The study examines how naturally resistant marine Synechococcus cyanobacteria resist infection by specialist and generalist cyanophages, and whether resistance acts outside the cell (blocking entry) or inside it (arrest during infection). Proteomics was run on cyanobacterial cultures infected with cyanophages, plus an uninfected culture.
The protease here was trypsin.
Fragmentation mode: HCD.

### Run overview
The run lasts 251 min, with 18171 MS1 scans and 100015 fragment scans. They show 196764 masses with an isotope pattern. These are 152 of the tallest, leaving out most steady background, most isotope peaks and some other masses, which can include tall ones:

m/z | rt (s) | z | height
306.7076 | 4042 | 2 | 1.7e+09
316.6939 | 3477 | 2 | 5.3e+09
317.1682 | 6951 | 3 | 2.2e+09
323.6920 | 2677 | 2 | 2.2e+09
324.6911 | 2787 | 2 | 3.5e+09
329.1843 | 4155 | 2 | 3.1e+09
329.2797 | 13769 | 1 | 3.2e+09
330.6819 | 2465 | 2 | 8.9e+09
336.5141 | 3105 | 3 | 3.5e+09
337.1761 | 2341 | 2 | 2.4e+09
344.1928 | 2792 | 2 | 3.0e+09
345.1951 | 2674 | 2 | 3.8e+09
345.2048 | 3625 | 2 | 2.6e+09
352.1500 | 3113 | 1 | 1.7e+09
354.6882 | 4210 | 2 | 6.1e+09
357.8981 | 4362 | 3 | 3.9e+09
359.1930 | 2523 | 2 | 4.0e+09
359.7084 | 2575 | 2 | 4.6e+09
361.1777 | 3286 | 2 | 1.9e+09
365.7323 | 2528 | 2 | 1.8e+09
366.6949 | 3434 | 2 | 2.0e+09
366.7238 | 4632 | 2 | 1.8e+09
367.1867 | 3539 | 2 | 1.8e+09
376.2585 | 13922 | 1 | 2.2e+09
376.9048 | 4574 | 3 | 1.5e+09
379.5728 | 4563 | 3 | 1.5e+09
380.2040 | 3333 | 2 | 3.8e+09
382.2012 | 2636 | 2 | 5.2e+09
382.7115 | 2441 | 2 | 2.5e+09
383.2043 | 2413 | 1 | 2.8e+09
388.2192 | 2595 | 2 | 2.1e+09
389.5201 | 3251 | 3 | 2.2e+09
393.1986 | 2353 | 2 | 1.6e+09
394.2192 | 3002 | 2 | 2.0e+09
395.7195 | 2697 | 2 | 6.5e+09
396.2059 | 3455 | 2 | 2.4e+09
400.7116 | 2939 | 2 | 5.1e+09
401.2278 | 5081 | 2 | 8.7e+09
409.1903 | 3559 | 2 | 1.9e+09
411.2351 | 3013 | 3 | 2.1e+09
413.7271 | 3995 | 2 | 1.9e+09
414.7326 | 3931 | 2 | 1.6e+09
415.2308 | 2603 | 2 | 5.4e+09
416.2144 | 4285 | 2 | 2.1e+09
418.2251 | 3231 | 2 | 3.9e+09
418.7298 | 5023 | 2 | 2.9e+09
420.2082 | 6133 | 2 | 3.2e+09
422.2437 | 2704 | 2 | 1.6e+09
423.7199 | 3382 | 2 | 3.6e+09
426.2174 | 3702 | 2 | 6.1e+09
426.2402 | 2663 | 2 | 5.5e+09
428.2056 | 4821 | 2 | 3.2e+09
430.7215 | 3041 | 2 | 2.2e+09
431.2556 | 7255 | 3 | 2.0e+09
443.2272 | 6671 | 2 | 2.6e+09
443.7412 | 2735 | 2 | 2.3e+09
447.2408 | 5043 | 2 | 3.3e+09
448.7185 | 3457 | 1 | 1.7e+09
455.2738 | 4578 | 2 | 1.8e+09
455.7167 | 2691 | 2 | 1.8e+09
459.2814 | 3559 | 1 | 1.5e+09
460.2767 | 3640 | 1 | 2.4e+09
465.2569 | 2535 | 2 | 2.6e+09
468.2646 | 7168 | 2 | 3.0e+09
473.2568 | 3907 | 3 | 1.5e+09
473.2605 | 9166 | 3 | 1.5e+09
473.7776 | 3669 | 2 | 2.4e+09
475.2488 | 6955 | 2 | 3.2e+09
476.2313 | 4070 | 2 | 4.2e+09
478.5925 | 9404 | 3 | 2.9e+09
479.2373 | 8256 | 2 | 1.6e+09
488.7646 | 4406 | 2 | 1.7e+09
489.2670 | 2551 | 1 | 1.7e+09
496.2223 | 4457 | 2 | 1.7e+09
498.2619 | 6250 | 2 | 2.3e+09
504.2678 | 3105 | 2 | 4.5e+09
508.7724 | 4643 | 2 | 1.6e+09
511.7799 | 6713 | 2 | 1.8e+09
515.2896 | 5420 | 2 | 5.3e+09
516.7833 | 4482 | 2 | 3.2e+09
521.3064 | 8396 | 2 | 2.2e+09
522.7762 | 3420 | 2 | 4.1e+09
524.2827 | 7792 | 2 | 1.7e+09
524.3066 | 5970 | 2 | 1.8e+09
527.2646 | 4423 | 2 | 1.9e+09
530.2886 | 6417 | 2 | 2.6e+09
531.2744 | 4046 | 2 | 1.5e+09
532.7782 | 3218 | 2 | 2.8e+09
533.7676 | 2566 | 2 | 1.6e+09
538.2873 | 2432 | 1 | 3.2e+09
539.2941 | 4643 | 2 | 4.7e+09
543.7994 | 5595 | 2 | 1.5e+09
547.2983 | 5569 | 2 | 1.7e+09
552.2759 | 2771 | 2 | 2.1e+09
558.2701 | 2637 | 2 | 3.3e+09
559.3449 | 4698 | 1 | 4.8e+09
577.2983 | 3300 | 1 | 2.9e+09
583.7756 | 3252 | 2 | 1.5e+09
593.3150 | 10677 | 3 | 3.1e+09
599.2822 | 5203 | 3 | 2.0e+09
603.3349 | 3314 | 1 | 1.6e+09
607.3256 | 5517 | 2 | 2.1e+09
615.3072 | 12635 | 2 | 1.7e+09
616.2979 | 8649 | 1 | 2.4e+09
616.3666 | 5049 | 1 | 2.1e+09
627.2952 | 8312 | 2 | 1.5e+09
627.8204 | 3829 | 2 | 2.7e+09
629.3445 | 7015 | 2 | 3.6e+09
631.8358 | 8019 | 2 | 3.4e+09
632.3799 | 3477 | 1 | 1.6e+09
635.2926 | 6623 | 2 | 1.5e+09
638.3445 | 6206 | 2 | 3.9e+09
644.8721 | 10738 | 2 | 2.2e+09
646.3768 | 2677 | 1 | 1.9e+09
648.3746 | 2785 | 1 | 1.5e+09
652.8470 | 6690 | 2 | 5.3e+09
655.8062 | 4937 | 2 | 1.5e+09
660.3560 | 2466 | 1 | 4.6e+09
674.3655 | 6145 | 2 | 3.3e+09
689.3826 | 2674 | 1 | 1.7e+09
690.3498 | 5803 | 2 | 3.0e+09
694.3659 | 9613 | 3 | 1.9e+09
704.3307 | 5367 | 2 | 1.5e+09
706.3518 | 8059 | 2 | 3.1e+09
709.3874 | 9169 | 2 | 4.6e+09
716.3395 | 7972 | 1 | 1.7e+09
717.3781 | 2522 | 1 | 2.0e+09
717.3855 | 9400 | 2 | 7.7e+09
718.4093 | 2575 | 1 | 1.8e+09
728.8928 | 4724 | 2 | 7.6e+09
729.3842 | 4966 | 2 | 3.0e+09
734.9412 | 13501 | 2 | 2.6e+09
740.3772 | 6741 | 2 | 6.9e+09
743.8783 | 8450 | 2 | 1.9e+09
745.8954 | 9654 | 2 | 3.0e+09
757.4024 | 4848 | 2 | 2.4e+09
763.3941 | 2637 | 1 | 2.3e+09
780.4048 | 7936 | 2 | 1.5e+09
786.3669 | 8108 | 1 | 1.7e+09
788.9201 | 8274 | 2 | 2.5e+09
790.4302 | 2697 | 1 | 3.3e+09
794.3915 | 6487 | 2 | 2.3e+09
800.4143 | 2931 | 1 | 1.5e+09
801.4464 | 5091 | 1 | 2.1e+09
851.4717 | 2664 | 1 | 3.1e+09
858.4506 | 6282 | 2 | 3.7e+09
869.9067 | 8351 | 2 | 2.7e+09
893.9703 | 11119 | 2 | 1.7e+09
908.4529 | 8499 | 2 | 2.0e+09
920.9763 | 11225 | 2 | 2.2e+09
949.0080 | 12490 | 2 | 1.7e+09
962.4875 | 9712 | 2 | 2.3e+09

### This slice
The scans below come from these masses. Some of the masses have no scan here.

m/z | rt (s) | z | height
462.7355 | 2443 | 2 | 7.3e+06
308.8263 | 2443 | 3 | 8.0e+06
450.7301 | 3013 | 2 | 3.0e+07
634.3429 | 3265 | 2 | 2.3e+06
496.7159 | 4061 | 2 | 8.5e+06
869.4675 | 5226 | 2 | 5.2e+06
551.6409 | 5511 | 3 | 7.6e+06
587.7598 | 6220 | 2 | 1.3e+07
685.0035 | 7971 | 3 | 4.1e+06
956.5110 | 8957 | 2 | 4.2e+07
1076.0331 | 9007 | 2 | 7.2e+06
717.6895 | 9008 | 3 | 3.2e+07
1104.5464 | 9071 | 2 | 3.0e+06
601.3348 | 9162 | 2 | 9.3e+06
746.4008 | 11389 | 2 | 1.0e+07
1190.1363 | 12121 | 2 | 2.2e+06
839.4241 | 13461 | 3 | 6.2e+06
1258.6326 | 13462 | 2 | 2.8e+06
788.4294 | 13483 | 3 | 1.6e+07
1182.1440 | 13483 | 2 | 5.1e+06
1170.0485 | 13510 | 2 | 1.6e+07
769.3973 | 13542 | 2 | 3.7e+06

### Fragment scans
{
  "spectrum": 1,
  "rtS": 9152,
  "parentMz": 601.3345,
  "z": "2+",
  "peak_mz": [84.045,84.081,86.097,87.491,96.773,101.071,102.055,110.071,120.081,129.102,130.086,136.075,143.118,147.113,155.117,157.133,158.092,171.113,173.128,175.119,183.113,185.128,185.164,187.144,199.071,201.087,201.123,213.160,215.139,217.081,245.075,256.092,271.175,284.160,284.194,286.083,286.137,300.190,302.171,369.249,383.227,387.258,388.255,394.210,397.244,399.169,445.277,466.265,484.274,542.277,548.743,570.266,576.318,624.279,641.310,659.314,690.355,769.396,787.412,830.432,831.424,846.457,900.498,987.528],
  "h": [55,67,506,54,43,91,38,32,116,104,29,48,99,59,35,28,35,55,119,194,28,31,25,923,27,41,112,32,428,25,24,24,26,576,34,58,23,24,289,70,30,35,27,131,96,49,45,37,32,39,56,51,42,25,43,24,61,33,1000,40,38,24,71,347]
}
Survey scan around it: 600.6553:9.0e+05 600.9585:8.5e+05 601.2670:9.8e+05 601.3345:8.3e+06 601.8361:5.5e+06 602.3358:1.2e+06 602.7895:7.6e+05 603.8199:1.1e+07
First choice: TLSIPNMGGLAK [secure]
Peaks accounted for: 84.081 [imm(K-NH3)]; 86.097 [imm(L/I)]; 129.102 [y1-H2O+]; 130.086 [y1-NH3+]; 143.118 [internal-GL-CO]; 147.113 [y1+]; 157.133 [internal-LA-CO]; 171.113 [internal-GL]; 185.128 [internal-LA]; 187.144 [a2+]; 201.123 [y2-NH3+]; 215.139 [b2+]; 284.160 [b3-H2O+]; 302.171 [b3+]; 388.255 [y4+]; 394.210 [y8++]; 397.244 [b4-H2O+]; 445.277 [y5+]; 576.318 [y6+]; 690.355 [y7+]; 787.412 [y8+]; 900.498 [y9+]; 987.528 [y10+]

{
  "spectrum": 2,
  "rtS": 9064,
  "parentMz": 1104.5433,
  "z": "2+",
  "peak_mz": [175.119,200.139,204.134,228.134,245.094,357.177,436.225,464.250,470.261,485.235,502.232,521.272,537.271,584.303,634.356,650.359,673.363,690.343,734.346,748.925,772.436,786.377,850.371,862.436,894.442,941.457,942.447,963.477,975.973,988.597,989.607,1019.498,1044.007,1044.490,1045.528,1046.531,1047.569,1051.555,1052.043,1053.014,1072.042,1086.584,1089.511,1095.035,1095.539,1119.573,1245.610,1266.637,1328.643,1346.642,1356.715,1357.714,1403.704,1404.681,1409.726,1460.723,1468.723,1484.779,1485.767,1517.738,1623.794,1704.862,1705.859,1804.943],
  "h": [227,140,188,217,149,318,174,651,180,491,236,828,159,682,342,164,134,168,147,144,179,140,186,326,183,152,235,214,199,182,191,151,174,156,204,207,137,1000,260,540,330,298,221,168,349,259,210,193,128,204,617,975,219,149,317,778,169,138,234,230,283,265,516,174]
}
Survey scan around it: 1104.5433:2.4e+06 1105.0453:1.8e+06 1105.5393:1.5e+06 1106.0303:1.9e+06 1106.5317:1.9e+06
First choice: [+57.0215]-ISYGGAQAHFGVTPDLTTMGK [favoured]
Peaks accounted for: 204.134 [y2+]; 436.225 [y4+]; 537.271 [y5+]; 650.359 [y6+]; 734.346 [b7+]; 862.436 [y8+]; 894.442 [y18++]; 942.447 [b9+]; 963.477 [y9+]; 975.973 [y19++]; 1019.498 [y20++]; 1045.528 [y10-NH3+]; 1046.531 [y10-NH3+ iso1]; 1089.511 [b10+]; 1095.539 [precursor-H2O++]; 1119.573 [y11+]; 1245.610 [b12+]; 1266.637 [y12+]; 1328.643 [b13-H2O+]; 1346.642 [b13+]; 1403.704 [y13+]

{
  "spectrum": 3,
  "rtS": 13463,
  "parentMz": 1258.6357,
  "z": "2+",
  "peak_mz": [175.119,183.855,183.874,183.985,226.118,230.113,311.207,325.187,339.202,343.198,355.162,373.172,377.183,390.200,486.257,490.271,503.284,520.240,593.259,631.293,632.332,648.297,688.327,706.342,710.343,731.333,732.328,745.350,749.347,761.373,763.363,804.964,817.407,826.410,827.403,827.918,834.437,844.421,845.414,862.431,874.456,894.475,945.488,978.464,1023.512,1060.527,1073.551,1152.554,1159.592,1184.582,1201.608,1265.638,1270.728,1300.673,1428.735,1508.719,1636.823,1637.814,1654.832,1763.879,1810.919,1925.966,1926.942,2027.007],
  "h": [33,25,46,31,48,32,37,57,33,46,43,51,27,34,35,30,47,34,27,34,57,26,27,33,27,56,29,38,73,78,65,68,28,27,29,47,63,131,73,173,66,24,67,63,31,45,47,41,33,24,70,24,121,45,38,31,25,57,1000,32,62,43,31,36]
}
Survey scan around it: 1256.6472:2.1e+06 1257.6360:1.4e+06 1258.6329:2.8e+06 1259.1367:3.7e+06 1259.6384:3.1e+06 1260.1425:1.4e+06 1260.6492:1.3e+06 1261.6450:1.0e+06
First choice: ITQFTDGVPEQVQQALEELQDK [secure]
Peaks accounted for: 230.113 [internal-TQ]; 325.187 [b3-H2O+]; 343.198 [b3+]; 355.162 [internal-PEQ]; 373.172 [y3-NH3+]; 377.183 [internal-TQF]; 390.200 [y3+]; 486.257 [y4-NH3+]; 490.271 [b4+]; 503.284 [y4+]; 632.332 [y5+]; 688.327 [b6-H2O+]; 706.342 [b6+]; 745.350 [b7-H2O+]; 761.373 [y6+]; 763.363 [b7+]; 827.918 [y14++]; 834.437 [a8+]; 844.421 [b8-H2O+]; 845.414 [b8-NH3+]; 862.431 [b8+]; 874.456 [y7+]; 945.488 [y8+]; 1073.551 [y9+]; 1184.582 [y10-NH3+]; 1201.608 [y10+]; 1300.673 [y11+]; 1428.735 [y12+]; 1636.823 [y14-H2O+]; 1637.814 [y14-NH3+]; 1654.832 [y14+]; 1810.919 [y16+]; 1925.966 [y17+]; 2027.007 [y18+]

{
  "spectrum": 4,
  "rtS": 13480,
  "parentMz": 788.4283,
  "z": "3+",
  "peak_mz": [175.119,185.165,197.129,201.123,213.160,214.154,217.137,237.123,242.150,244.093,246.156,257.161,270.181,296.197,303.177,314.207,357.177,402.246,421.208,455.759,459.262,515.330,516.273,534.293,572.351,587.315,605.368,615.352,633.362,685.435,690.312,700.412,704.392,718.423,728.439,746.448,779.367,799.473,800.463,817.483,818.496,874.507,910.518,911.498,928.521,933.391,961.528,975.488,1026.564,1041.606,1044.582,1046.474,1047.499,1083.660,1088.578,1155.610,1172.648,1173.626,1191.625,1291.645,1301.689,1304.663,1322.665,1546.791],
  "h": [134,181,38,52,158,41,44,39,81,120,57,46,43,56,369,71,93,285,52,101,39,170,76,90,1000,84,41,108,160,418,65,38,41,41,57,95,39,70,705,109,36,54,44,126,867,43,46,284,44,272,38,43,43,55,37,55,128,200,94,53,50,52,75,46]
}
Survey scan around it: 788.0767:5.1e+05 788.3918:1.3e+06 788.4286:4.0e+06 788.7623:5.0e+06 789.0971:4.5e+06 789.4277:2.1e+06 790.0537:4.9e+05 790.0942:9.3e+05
First choice: LVTYGVLAGSTEMIQDIGLVGAR [secure]
Peaks accounted for: 175.119 [y1+]; 185.165 [a2+]; 201.123 [internal-VT]; 213.160 [b2+]; 214.154 [internal-IQ-CO]; 242.150 [internal-IQ]; 244.093 [internal-QD]; 246.156 [y2+]; 270.181 [internal-GVL]; 296.197 [b3-H2O+]; 303.177 [y3+]; 314.207 [b3+]; 357.177 [internal-IQD]; 402.246 [y4+]; 421.208 [internal-VTYG]; 455.759 [y9-H2O++]; 459.262 [b4-H2O+]; 515.330 [y5+]; 534.293 [b5+]; 572.351 [y6+]; 605.368 [a6+]; 615.352 [b6-H2O+]; 633.362 [b6+]; 685.435 [y7+]; 728.439 [b7-H2O+]; 746.448 [b7+]; 799.473 [b8-H2O+]; 800.463 [y8+]; 817.483 [b8+]; 874.507 [b9+]; 910.518 [y9-H2O+]; 911.498 [y9-NH3+]; 928.521 [y9+]; 961.528 [b10+]; 1041.606 [y10+]; 1044.582 [b11-H2O+]; 1155.610 [y11-NH3+]; 1172.648 [y11+]; 1191.625 [b12+]; 1301.689 [y12+]; 1304.663 [b13-H2O+]; 1322.665 [b13+]; 1546.791 [y15+]

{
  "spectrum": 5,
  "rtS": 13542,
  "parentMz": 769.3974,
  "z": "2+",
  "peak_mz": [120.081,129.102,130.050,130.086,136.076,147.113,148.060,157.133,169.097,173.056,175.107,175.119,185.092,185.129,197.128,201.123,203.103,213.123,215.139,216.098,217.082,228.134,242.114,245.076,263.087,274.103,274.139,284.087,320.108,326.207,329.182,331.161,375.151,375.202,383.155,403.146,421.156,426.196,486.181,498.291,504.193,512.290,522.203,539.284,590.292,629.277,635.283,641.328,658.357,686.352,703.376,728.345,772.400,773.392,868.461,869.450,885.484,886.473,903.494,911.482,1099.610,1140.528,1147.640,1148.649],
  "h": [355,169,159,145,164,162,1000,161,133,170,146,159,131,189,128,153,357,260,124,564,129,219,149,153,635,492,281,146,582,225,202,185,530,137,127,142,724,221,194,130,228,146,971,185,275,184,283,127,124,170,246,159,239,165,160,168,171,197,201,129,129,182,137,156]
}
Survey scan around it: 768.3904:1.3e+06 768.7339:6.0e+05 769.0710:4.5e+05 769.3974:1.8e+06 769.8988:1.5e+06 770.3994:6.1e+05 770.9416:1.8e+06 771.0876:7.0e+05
First choice: TNLNFLSLITTGDE [probable]
Peaks accounted for: 120.081 [imm(F)]; 130.050 [y1-H2O+]; 148.060 [y1+]; 173.056 [internal-GD]; 175.107 [internal-TT-CO]; 185.092 [internal-TT-H2O]; 197.128 [internal-IT-H2O]; 201.123 [internal-LS]; 203.103 [internal-TT]; 215.139 [internal-IT]; 216.098 [b2+]; 228.134 [internal-NL]; 245.076 [y2-H2O+]; 263.087 [y2+]; 274.103 [internal-TGD]; 320.108 [y3+]; 329.182 [b3+]; 375.151 [internal-TTGD]; 375.202 [internal-LNF]; 403.146 [y4-H2O+]; 421.156 [y4+]; 426.196 [b4-NH3+]; 504.193 [y5-H2O+]; 522.203 [y5+]; 590.292 [b5+]; 635.283 [y6+]; 686.352 [b6-NH3+]; 703.376 [b6+]; 772.400 [b7-H2O+]; 885.484 [b8-H2O+]; 886.473 [b8-NH3+]; 903.494 [b8+]; 1099.610 [b10-H2O+]

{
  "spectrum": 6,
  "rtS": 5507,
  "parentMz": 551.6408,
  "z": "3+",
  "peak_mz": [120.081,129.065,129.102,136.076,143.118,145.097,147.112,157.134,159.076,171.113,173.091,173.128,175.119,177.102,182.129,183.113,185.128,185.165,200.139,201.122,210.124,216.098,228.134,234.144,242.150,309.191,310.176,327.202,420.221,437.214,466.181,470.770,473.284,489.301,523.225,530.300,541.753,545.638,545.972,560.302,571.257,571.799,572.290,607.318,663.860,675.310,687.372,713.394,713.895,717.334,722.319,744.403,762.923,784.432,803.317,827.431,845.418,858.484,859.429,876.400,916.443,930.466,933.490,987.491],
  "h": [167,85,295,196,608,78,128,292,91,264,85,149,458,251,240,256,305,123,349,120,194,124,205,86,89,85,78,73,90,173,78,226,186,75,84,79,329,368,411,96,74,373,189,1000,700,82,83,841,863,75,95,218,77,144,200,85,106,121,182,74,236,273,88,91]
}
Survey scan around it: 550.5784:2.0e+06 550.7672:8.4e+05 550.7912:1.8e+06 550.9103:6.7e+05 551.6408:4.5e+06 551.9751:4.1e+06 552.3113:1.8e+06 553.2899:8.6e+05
First choice: QVVIASDRPPSQISR [secure]
Peaks accounted for: 157.134 [internal-IA-CO]; 159.076 [internal-AS]; 173.128 [internal-IS-CO]; 175.119 [y1+]; 183.113 [internal-IS-H2O]; 185.128 [internal-IA]; 200.139 [a2+]; 201.122 [internal-IS]; 210.124 [b2-H2O+]; 216.098 [internal-SQ]; 228.134 [b2+]; 242.150 [internal-QI]; 309.191 [b3-H2O+]; 310.176 [b3-NH3+]; 327.202 [b3+]; 470.770 [y8++]; 545.638 [precursor-H2O+++]; 545.972 [precursor-H2O+++ iso1]; 571.799 [y10++]; 607.318 [y11++]; 663.860 [y12++]; 687.372 [y6+]; 762.923 [y14++]; 784.432 [y7+]

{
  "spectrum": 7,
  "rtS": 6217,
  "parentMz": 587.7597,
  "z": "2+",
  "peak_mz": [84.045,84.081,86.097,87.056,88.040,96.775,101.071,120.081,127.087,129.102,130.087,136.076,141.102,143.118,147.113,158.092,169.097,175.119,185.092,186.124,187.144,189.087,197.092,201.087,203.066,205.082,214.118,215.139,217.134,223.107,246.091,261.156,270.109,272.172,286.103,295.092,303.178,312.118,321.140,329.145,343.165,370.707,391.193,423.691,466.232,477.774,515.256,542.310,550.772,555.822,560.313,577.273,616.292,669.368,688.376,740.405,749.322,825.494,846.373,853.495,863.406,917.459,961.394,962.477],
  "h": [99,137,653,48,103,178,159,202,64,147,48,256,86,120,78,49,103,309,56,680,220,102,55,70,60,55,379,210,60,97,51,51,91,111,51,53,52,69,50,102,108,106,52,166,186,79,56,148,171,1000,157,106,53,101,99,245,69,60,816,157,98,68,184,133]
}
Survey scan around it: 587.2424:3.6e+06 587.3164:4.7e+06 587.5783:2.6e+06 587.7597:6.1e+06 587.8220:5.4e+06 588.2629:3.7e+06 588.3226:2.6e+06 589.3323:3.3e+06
First choice: NVDPGDWTDR [secure]
Peaks accounted for: 87.056 [a1+]; 88.040 [imm(D)]; 158.092 [y1-NH3+]; 175.119 [y1+]; 186.124 [a2+]; 197.092 [b2-NH3+]; 214.118 [b2+]; 270.109 [internal-DPG]; 312.118 [b3-NH3+]; 329.145 [b3+]; 391.193 [y3+]; 423.691 [y7++]; 577.273 [y4+]; 749.322 [y6+]; 846.373 [y7+]; 961.394 [y8+]

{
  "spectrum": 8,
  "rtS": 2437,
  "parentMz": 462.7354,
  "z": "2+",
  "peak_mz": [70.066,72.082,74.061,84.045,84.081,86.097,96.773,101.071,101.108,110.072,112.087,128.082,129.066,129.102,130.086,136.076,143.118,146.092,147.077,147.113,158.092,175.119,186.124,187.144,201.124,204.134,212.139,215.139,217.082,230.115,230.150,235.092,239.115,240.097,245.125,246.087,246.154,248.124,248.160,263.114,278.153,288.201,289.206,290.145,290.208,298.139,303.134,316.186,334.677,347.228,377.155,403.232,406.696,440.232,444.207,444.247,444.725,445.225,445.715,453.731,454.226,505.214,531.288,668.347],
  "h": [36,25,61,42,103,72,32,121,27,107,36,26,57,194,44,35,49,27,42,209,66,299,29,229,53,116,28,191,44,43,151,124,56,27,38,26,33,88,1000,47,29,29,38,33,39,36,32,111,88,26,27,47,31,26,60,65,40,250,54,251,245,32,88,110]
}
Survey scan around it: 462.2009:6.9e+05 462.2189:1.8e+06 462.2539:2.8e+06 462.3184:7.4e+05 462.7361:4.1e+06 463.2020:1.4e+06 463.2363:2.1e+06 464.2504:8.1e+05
First choice: QQHQLDR [secure]
Peaks accounted for: 84.045 [imm(Q-NH3)]; 86.097 [imm(L/I)]; 101.071 [a1+]; 110.072 [imm(H)]; 112.087 [imm(R-NH3)]; 158.092 [y1-NH3+]; 175.119 [y1+]; 239.115 [b2-H2O+]; 240.097 [b2-NH3+]; 290.145 [y2+]; 334.677 [y5++]; 377.155 [b3-NH3+]; 403.232 [y3+]; 453.731 [precursor-H2O++]; 454.226 [precursor-NH3++]; 505.214 [b4-NH3+]; 531.288 [y4+]; 668.347 [y5+]

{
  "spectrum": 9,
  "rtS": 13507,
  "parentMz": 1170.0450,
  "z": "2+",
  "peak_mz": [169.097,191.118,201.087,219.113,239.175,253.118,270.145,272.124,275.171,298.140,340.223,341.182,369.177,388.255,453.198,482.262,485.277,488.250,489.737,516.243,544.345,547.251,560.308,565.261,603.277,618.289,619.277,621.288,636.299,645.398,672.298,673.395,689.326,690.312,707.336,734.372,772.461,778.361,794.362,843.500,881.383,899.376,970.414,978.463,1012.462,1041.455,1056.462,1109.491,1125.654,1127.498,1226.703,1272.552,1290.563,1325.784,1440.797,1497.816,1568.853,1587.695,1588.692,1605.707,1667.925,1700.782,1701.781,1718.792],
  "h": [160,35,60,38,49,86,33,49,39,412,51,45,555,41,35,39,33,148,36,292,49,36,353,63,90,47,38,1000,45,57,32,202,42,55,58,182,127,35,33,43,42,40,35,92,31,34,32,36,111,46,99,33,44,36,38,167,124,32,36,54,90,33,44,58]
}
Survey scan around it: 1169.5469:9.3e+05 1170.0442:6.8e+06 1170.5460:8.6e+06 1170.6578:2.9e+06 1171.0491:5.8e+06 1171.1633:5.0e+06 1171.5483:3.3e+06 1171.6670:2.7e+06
First choice: SYSNLAASFDAYSEVIPAEAFS [secure]
Peaks accounted for: 253.118 [y2+]; 272.124 [internal-AEA]; 298.140 [internal-PAE]; 369.177 [internal-PAEA]; 453.198 [y4+]; 516.243 [internal-PAEAF]; 547.251 [b5-H2O+]; 565.261 [b5+]; 603.277 [y6-H2O+]; 618.289 [b6-H2O+]; 619.277 [b6-NH3+]; 621.288 [y6+]; 636.299 [b6+]; 689.326 [b7-H2O+]; 690.312 [b7-NH3+]; 707.336 [b7+]; 734.372 [y7+]; 794.362 [b8+]; 1056.462 [b10+]; 1109.491 [b11-H2O+]; 1127.498 [b11+]; 1272.552 [b12-H2O+]; 1290.563 [b12+]; 1587.695 [b15-H2O+]; 1588.692 [b15-NH3+]; 1605.707 [b15+]; 1700.782 [b16-H2O+]; 1701.781 [b16-H2O+ iso1]; 1718.792 [b16+]

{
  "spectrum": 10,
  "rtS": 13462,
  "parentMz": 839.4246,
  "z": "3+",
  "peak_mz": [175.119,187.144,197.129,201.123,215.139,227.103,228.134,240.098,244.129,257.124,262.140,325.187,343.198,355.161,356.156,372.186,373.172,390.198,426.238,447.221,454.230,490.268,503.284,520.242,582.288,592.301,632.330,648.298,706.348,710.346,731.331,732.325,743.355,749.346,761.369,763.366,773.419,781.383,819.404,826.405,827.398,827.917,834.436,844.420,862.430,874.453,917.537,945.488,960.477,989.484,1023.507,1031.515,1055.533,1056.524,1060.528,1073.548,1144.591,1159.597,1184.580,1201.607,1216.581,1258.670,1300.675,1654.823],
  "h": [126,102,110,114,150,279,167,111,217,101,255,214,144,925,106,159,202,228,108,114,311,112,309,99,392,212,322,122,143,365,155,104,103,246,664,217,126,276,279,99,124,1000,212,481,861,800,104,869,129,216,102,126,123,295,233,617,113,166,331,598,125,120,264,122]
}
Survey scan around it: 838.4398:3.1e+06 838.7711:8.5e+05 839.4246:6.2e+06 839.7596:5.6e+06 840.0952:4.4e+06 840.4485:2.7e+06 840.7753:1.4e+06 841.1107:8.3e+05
Same neutral mass as scan 3, at another charge and at about the same time. The peaks in common include scan 3's y6+, y7+, y8+, y9+, y10+, y11+, y14+ and y14++.
First choice: ITQFTDGVPEQVQQALEELQDK [secure]
Peaks accounted for: 187.144 [a2+]; 197.129 [b2-H2O+]; 215.139 [b2+]; 227.103 [internal-PE]; 228.134 [internal-QV]; 244.129 [y2-H2O+]; 257.124 [internal-QQ]; 262.140 [y2+]; 325.187 [b3-H2O+]; 343.198 [b3+]; 355.161 [internal-PEQ]; 372.186 [y3-H2O+]; 373.172 [y3-NH3+]; 390.198 [y3+]; 454.230 [internal-VPEQ]; 490.268 [b4+]; 503.284 [y4+]; 582.288 [internal-PEQVQ]; 592.301 [y10-H2O++]; 632.330 [y5+]; 706.348 [b6+]; 710.346 [internal-PEQVQQ]; 743.355 [y6-H2O+]; 761.369 [y6+]; 763.366 [b7+]; 819.404 [y14-NH3++]; 827.917 [y14++]; 834.436 [a8+]; 844.420 [b8-H2O+]; 862.430 [b8+]; 874.453 [y7+]; 945.488 [y8+]; 1055.533 [y9-H2O+]; 1056.524 [y9-NH3+]; 1073.548 [y9+]; 1184.580 [y10-NH3+]; 1201.607 [y10+]; 1216.581 [b11+]; 1300.675 [y11+]; 1654.823 [y14+]

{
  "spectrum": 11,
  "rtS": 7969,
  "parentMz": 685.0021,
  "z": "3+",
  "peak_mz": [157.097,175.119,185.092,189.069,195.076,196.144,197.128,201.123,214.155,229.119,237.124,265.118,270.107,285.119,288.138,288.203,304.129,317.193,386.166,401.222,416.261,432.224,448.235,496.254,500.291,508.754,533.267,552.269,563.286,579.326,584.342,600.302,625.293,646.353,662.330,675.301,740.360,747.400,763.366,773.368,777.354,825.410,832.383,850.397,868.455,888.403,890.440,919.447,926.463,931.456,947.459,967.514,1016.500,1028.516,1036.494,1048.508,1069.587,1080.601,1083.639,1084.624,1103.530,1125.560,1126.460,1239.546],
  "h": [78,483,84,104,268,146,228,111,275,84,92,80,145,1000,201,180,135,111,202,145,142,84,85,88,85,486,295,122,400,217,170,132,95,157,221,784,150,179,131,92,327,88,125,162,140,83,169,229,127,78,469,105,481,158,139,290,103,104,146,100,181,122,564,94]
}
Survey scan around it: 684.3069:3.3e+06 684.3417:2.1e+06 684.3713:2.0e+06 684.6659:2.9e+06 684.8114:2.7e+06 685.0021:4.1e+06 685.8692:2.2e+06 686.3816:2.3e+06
First choice: no confident match

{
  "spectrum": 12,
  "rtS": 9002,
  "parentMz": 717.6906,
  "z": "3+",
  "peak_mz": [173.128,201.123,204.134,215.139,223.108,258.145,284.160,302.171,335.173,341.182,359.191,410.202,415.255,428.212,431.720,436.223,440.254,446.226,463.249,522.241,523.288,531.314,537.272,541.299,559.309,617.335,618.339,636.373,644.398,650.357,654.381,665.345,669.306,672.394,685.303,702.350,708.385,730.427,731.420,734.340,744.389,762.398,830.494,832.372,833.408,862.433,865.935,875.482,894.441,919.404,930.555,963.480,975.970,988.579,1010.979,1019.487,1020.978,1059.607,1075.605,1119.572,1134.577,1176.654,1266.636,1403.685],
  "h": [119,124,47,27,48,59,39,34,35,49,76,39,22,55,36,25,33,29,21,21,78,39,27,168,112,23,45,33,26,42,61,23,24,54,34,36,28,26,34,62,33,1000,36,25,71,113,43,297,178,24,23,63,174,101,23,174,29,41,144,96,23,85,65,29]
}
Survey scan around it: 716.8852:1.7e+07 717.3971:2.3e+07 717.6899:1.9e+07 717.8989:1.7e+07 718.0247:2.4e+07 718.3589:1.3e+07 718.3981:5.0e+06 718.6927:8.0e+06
First choice: ISYGGAQAHFGVTPDLTTMGK [secure]
Peaks accounted for: 173.128 [a2+]; 201.123 [b2+]; 204.134 [y2+]; 335.173 [y3+]; 431.720 [y8++]; 436.223 [y4+]; 537.272 [y5+]; 650.357 [y6+]; 702.350 [y13++]; 862.433 [y8+]; 865.935 [y17++]; 894.441 [y18++]; 963.480 [y9+]; 975.970 [y19++]; 1010.979 [y20-NH3++]; 1019.487 [y20++]; 1119.572 [y11+]; 1266.636 [y12+]; 1403.685 [y13+]
Probable second peptide in the scan: SGLTSLIPTTTGSAK/2 at m/z 717.40, with 258.145 [b3+]; 359.191 [b4+]; 446.226 [b5+]; 463.249 [y5+]; 559.309 [b6+]; 665.345 [y7+]; 672.394 [b7+]; 762.398 [y8+]; 875.482 [y9+]

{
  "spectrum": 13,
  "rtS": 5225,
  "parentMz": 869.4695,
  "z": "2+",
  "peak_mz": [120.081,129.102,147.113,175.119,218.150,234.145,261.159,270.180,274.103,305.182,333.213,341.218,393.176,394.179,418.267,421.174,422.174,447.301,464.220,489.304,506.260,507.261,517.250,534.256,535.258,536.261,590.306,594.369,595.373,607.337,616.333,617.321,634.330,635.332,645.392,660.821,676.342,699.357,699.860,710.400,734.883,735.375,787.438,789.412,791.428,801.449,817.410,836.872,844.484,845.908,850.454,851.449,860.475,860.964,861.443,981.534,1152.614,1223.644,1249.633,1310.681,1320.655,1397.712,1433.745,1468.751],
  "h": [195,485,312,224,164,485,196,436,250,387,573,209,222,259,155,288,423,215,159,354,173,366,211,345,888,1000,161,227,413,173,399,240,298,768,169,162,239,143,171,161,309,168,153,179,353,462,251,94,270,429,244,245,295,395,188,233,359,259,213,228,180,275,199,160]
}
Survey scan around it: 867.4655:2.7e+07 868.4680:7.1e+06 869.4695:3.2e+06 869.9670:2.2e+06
First choice: GVIASSAGNHAQGVALSAK [secure]
Peaks accounted for: 129.102 [a2+]; 147.113 [y1+]; 218.150 [y2+]; 270.180 [b3+]; 305.182 [y3+]; 341.218 [b4+]; 418.267 [y4+]; 489.304 [y5+]; 645.392 [y7+]; 699.357 [y15++]; 699.860 [y15++ iso1]; 734.883 [y16++]; 791.428 [y17++]; 844.484 [y9+]; 860.964 [precursor-NH3++]; 1152.614 [y12+]; 1223.644 [y13+]; 1249.633 [b14+]; 1310.681 [y14+]; 1320.655 [b15+]; 1397.712 [y15+]; 1433.745 [b16+]; 1468.751 [y16+]

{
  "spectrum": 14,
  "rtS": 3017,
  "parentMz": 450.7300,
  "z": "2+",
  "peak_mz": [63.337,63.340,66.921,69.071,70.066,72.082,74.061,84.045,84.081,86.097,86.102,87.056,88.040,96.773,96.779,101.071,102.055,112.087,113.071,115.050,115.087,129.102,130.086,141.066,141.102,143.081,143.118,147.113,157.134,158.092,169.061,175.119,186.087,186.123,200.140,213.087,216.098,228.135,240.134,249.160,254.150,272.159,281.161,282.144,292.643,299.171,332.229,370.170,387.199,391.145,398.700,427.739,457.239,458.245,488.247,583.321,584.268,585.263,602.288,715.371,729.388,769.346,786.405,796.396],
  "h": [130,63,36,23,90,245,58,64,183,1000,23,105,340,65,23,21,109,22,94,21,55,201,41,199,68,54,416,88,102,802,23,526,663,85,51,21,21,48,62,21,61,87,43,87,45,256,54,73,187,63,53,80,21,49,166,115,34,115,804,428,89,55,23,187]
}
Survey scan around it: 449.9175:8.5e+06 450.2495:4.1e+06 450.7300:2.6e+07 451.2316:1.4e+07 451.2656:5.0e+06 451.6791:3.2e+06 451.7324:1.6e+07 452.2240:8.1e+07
First choice: NAINTPDR [secure]
Peaks accounted for: 70.066 [imm(P)]; 74.061 [imm(T)]; 86.097 [imm(L/I)]; 87.056 [a1+]; 88.040 [imm(D)]; 112.087 [imm(R-NH3)]; 158.092 [a2+]; 169.061 [b2-NH3+]; 175.119 [y1+]; 186.087 [b2+]; 200.140 [internal-IN-CO]; 213.087 [internal-PD]; 216.098 [internal-NT]; 228.135 [internal-IN]; 281.161 [b3-H2O+]; 282.144 [b3-NH3+]; 292.643 [y5-H2O++]; 299.171 [b3+]; 370.170 [y3-NH3+]; 387.199 [y3+]; 488.247 [y4+]; 585.263 [y5-NH3+]; 602.288 [y5+]; 715.371 [y6+]; 786.405 [y7+]

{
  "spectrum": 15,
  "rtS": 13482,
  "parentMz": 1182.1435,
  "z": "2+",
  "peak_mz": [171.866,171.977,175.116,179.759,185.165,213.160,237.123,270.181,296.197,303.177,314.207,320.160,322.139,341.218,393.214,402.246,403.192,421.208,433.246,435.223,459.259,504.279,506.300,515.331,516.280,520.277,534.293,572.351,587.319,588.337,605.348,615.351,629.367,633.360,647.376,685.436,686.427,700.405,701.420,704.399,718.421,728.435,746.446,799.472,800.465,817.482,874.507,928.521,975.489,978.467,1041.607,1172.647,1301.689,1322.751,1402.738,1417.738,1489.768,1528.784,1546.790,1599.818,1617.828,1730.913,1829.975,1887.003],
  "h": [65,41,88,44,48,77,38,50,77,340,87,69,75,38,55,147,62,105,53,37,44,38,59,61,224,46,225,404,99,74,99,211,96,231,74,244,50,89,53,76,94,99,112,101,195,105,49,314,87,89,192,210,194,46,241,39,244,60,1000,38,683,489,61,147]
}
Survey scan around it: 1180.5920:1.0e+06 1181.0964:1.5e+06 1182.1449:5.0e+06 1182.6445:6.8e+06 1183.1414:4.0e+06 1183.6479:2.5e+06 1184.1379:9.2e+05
The same neutral mass as scan 4, in a different charge state and at about the same time. Recurring here: that scan's y6+, y7+, y8+, y9+, y10+, y11+, y12+ and y15+.
First choice: LVTYGVLAGSTEMIQDIGLVGAR [probable]
Peaks accounted for: 175.116 [y1+]; 185.165 [a2+]; 213.160 [b2+]; 270.181 [internal-GVL]; 296.197 [b3-H2O+]; 303.177 [y3+]; 314.207 [b3+]; 320.160 [internal-YGV]; 322.139 [internal-TYG]; 341.218 [internal-GVLA]; 402.246 [y4+]; 421.208 [internal-VTYG]; 433.246 [internal-YGVL]; 459.259 [b4-H2O+]; 506.300 [a5+]; 515.331 [y5+]; 516.280 [b5-H2O+]; 534.293 [b5+]; 572.351 [y6+]; 615.351 [b6-H2O+]; 633.360 [b6+]; 685.436 [y7+]; 728.435 [b7-H2O+]; 746.446 [b7+]; 799.472 [b8-H2O+]; 800.465 [y8+]; 817.482 [b8+]; 874.507 [b9+]; 928.521 [y9+]; 1041.607 [y10+]; 1172.647 [y11+]; 1301.689 [y12+]; 1402.738 [y13+]; 1417.738 [b14-H2O+]; 1489.768 [y14+]; 1528.784 [y15-H2O+]; 1546.790 [y15+]; 1599.818 [y16-H2O+]; 1617.828 [y16+]; 1730.913 [y17+]; 1829.975 [y18+]; 1887.003 [y19+]

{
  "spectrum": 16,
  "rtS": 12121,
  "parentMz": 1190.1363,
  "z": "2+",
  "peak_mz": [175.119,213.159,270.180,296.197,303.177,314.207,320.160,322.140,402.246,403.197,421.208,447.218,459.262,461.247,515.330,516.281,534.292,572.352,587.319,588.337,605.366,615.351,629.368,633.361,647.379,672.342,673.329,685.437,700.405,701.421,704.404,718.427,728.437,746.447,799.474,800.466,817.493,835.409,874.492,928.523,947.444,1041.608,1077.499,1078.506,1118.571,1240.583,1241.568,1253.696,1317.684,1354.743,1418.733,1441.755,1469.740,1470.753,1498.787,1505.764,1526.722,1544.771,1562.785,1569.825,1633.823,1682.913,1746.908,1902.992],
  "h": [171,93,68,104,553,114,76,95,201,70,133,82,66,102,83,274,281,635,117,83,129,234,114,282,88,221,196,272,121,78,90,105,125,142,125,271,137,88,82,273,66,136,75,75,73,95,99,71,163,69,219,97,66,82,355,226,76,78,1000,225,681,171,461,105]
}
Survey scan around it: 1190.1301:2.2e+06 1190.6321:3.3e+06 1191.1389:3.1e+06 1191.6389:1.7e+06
Compared with scan 15, this peptide measures about 15.99 Da heavier. Recurring here: that scan's y3+, y4+, y5+, y6+, y7+, y8+, y9+ and y10+. Shifted by that mass: that scan's y12+ to 1317.684, y13+ to 1418.733, y14+ to 1505.764, y15+ to 1562.785, y16+ to 1633.823.
First choice: LVTYGVLAGSTEM[+15.9949]IQDIGLVGAR [secure]
Peaks accounted for: 175.119 [y1+]; 213.159 [b2+]; 270.180 [internal-GVL]; 296.197 [b3-H2O+]; 303.177 [y3+]; 314.207 [b3+]; 320.160 [internal-YGV]; 322.140 [internal-TYG]; 402.246 [y4+]; 421.208 [internal-VTYG]; 459.262 [b4-H2O+]; 515.330 [y5+]; 516.281 [b5-H2O+]; 534.292 [b5+]; 572.352 [y6+]; 605.366 [a6+]; 615.351 [b6-H2O+]; 633.361 [b6+]; 685.437 [y7+]; 728.437 [b7-H2O+]; 746.447 [b7+]; 799.474 [b8-H2O+]; 800.466 [y8+]; 928.523 [y9+]; 1041.608 [y10+]; 1317.684 [y12+]; 1418.733 [y13+]; 1498.787 [y15-CH4SO+]; 1505.764 [y14+]; 1544.771 [y15-H2O+]; 1562.785 [y15+]; 1569.825 [y16-CH4SO+]; 1633.823 [y16+]; 1682.913 [y17-CH4SO+]; 1746.908 [y17+]; 1902.992 [y19+]

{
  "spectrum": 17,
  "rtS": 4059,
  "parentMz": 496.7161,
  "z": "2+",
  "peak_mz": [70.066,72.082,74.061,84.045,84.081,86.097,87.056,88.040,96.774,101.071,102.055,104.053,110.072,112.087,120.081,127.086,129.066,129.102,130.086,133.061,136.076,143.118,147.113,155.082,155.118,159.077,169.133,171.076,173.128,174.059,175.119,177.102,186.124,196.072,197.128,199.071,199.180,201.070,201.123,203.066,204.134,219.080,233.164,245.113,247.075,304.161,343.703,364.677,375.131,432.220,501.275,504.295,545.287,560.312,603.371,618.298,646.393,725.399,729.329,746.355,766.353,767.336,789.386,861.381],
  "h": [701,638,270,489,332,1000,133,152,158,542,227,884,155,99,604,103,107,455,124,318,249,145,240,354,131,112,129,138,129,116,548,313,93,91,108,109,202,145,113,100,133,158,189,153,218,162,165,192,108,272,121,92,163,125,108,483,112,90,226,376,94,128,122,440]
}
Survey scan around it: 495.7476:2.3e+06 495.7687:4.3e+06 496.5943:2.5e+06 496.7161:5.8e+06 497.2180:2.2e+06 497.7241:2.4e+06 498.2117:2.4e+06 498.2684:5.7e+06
First choice: MDQWQER [secure]
Peaks accounted for: 84.045 [imm(E-H2O)]; 88.040 [imm(D)]; 101.071 [imm(Q)]; 102.055 [imm(E)]; 104.053 [imm(M)]; 112.087 [imm(R-NH3)]; 175.119 [y1+]; 219.080 [a2+]; 247.075 [b2+]; 304.161 [y2+]; 364.677 [y5-H2O++]; 375.131 [b3+]; 432.220 [y3+]; 618.298 [y4+]; 729.329 [y5-NH3+]; 746.355 [y5+]; 861.381 [y6+]

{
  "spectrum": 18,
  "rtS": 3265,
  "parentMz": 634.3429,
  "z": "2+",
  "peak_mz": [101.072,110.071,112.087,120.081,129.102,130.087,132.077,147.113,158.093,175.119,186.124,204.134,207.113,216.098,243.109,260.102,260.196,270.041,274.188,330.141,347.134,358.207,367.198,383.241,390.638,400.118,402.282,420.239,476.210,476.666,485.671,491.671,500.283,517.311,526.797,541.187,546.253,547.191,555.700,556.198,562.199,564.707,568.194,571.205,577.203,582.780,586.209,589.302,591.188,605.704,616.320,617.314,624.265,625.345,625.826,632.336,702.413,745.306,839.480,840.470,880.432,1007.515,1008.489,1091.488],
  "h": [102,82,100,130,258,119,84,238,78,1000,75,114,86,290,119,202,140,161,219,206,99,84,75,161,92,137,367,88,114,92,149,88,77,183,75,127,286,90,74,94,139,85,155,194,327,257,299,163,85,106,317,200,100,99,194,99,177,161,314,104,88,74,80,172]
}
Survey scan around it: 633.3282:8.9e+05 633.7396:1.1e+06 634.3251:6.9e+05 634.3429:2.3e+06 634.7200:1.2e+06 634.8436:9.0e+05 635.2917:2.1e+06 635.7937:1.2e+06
First choice: TNNVHTNVQLK [secure]
Peaks accounted for: 101.072 [imm(Q)]; 110.071 [imm(H)]; 129.102 [y1-H2O+]; 130.087 [y1-NH3+]; 147.113 [y1+]; 216.098 [b2+]; 260.196 [y2+]; 330.141 [b3+]; 420.239 [y7++]; 526.797 [y9++]; 625.826 [precursor-NH3++]; 702.413 [y6+]; 839.480 [y7+]; 880.432 [b8+]; 1008.489 [b9+]

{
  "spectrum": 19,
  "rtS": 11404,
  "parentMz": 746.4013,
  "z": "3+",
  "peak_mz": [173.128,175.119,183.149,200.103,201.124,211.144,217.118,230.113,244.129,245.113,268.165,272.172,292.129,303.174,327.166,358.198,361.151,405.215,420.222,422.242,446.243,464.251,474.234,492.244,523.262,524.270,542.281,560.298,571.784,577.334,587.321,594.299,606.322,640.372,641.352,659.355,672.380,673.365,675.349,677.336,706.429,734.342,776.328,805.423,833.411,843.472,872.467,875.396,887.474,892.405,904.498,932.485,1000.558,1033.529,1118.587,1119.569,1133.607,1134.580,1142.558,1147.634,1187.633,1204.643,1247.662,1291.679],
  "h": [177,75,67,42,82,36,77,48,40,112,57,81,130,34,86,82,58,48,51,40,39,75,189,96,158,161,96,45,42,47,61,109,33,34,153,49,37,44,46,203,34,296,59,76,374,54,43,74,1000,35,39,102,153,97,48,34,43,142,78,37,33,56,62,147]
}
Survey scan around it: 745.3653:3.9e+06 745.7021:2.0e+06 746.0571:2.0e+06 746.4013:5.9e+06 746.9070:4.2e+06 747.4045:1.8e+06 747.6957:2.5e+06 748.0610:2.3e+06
First choice: RPLPELPEADFQALEQQVR as its M+1 isotope [outside chance] or RPLPELPEADFQ[+0.9840]ALEQQVR [outside chance]
Peaks accounted for, assuming the first: 175.119 [y1+]; 422.242 [y7++]; 641.352 [y5-H2O+]; 659.355 [y5+]; 706.429 [b6+]; 843.472 [y7+]; 1118.587 [b10+]; 1247.662 [b11-H2O+]

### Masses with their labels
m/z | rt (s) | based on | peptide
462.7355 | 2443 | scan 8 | QQHQLDR
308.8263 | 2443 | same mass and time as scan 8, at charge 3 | QQHQLDR
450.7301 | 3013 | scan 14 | NAINTPDR
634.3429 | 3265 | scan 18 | TNNVHTNVQLK
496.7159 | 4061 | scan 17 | MDQWQER
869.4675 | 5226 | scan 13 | GVIASSAGNHAQGVALSAK
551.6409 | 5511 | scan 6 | QVVIASDRPPSQISR
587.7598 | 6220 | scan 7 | NVDPGDWTDR
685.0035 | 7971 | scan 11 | unlabelled
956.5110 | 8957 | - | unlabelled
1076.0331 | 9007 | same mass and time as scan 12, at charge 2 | ISYGGAQAHFGVTPDLTTMGK
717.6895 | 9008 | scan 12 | ISYGGAQAHFGVTPDLTTMGK
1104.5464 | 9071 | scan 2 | [+57.0215]-ISYGGAQAHFGVTPDLTTMGK (uncertain)
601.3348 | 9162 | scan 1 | TLSIPNMGGLAK
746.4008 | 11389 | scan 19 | RPLPELPEADFQALEQQVR as its M+1 isotope (only a guess)
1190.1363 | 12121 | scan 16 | LVTYGVLAGSTEM[+15.9949]IQDIGLVGAR
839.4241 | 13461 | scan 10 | ITQFTDGVPEQVQQALEELQDK
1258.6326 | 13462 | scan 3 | ITQFTDGVPEQVQQALEELQDK
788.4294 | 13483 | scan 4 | LVTYGVLAGSTEMIQDIGLVGAR
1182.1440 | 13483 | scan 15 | LVTYGVLAGSTEMIQDIGLVGAR
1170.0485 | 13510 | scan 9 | SYSNLAASFDAYSEVIPAEAFS
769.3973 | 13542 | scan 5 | TNLNFLSLITTGDE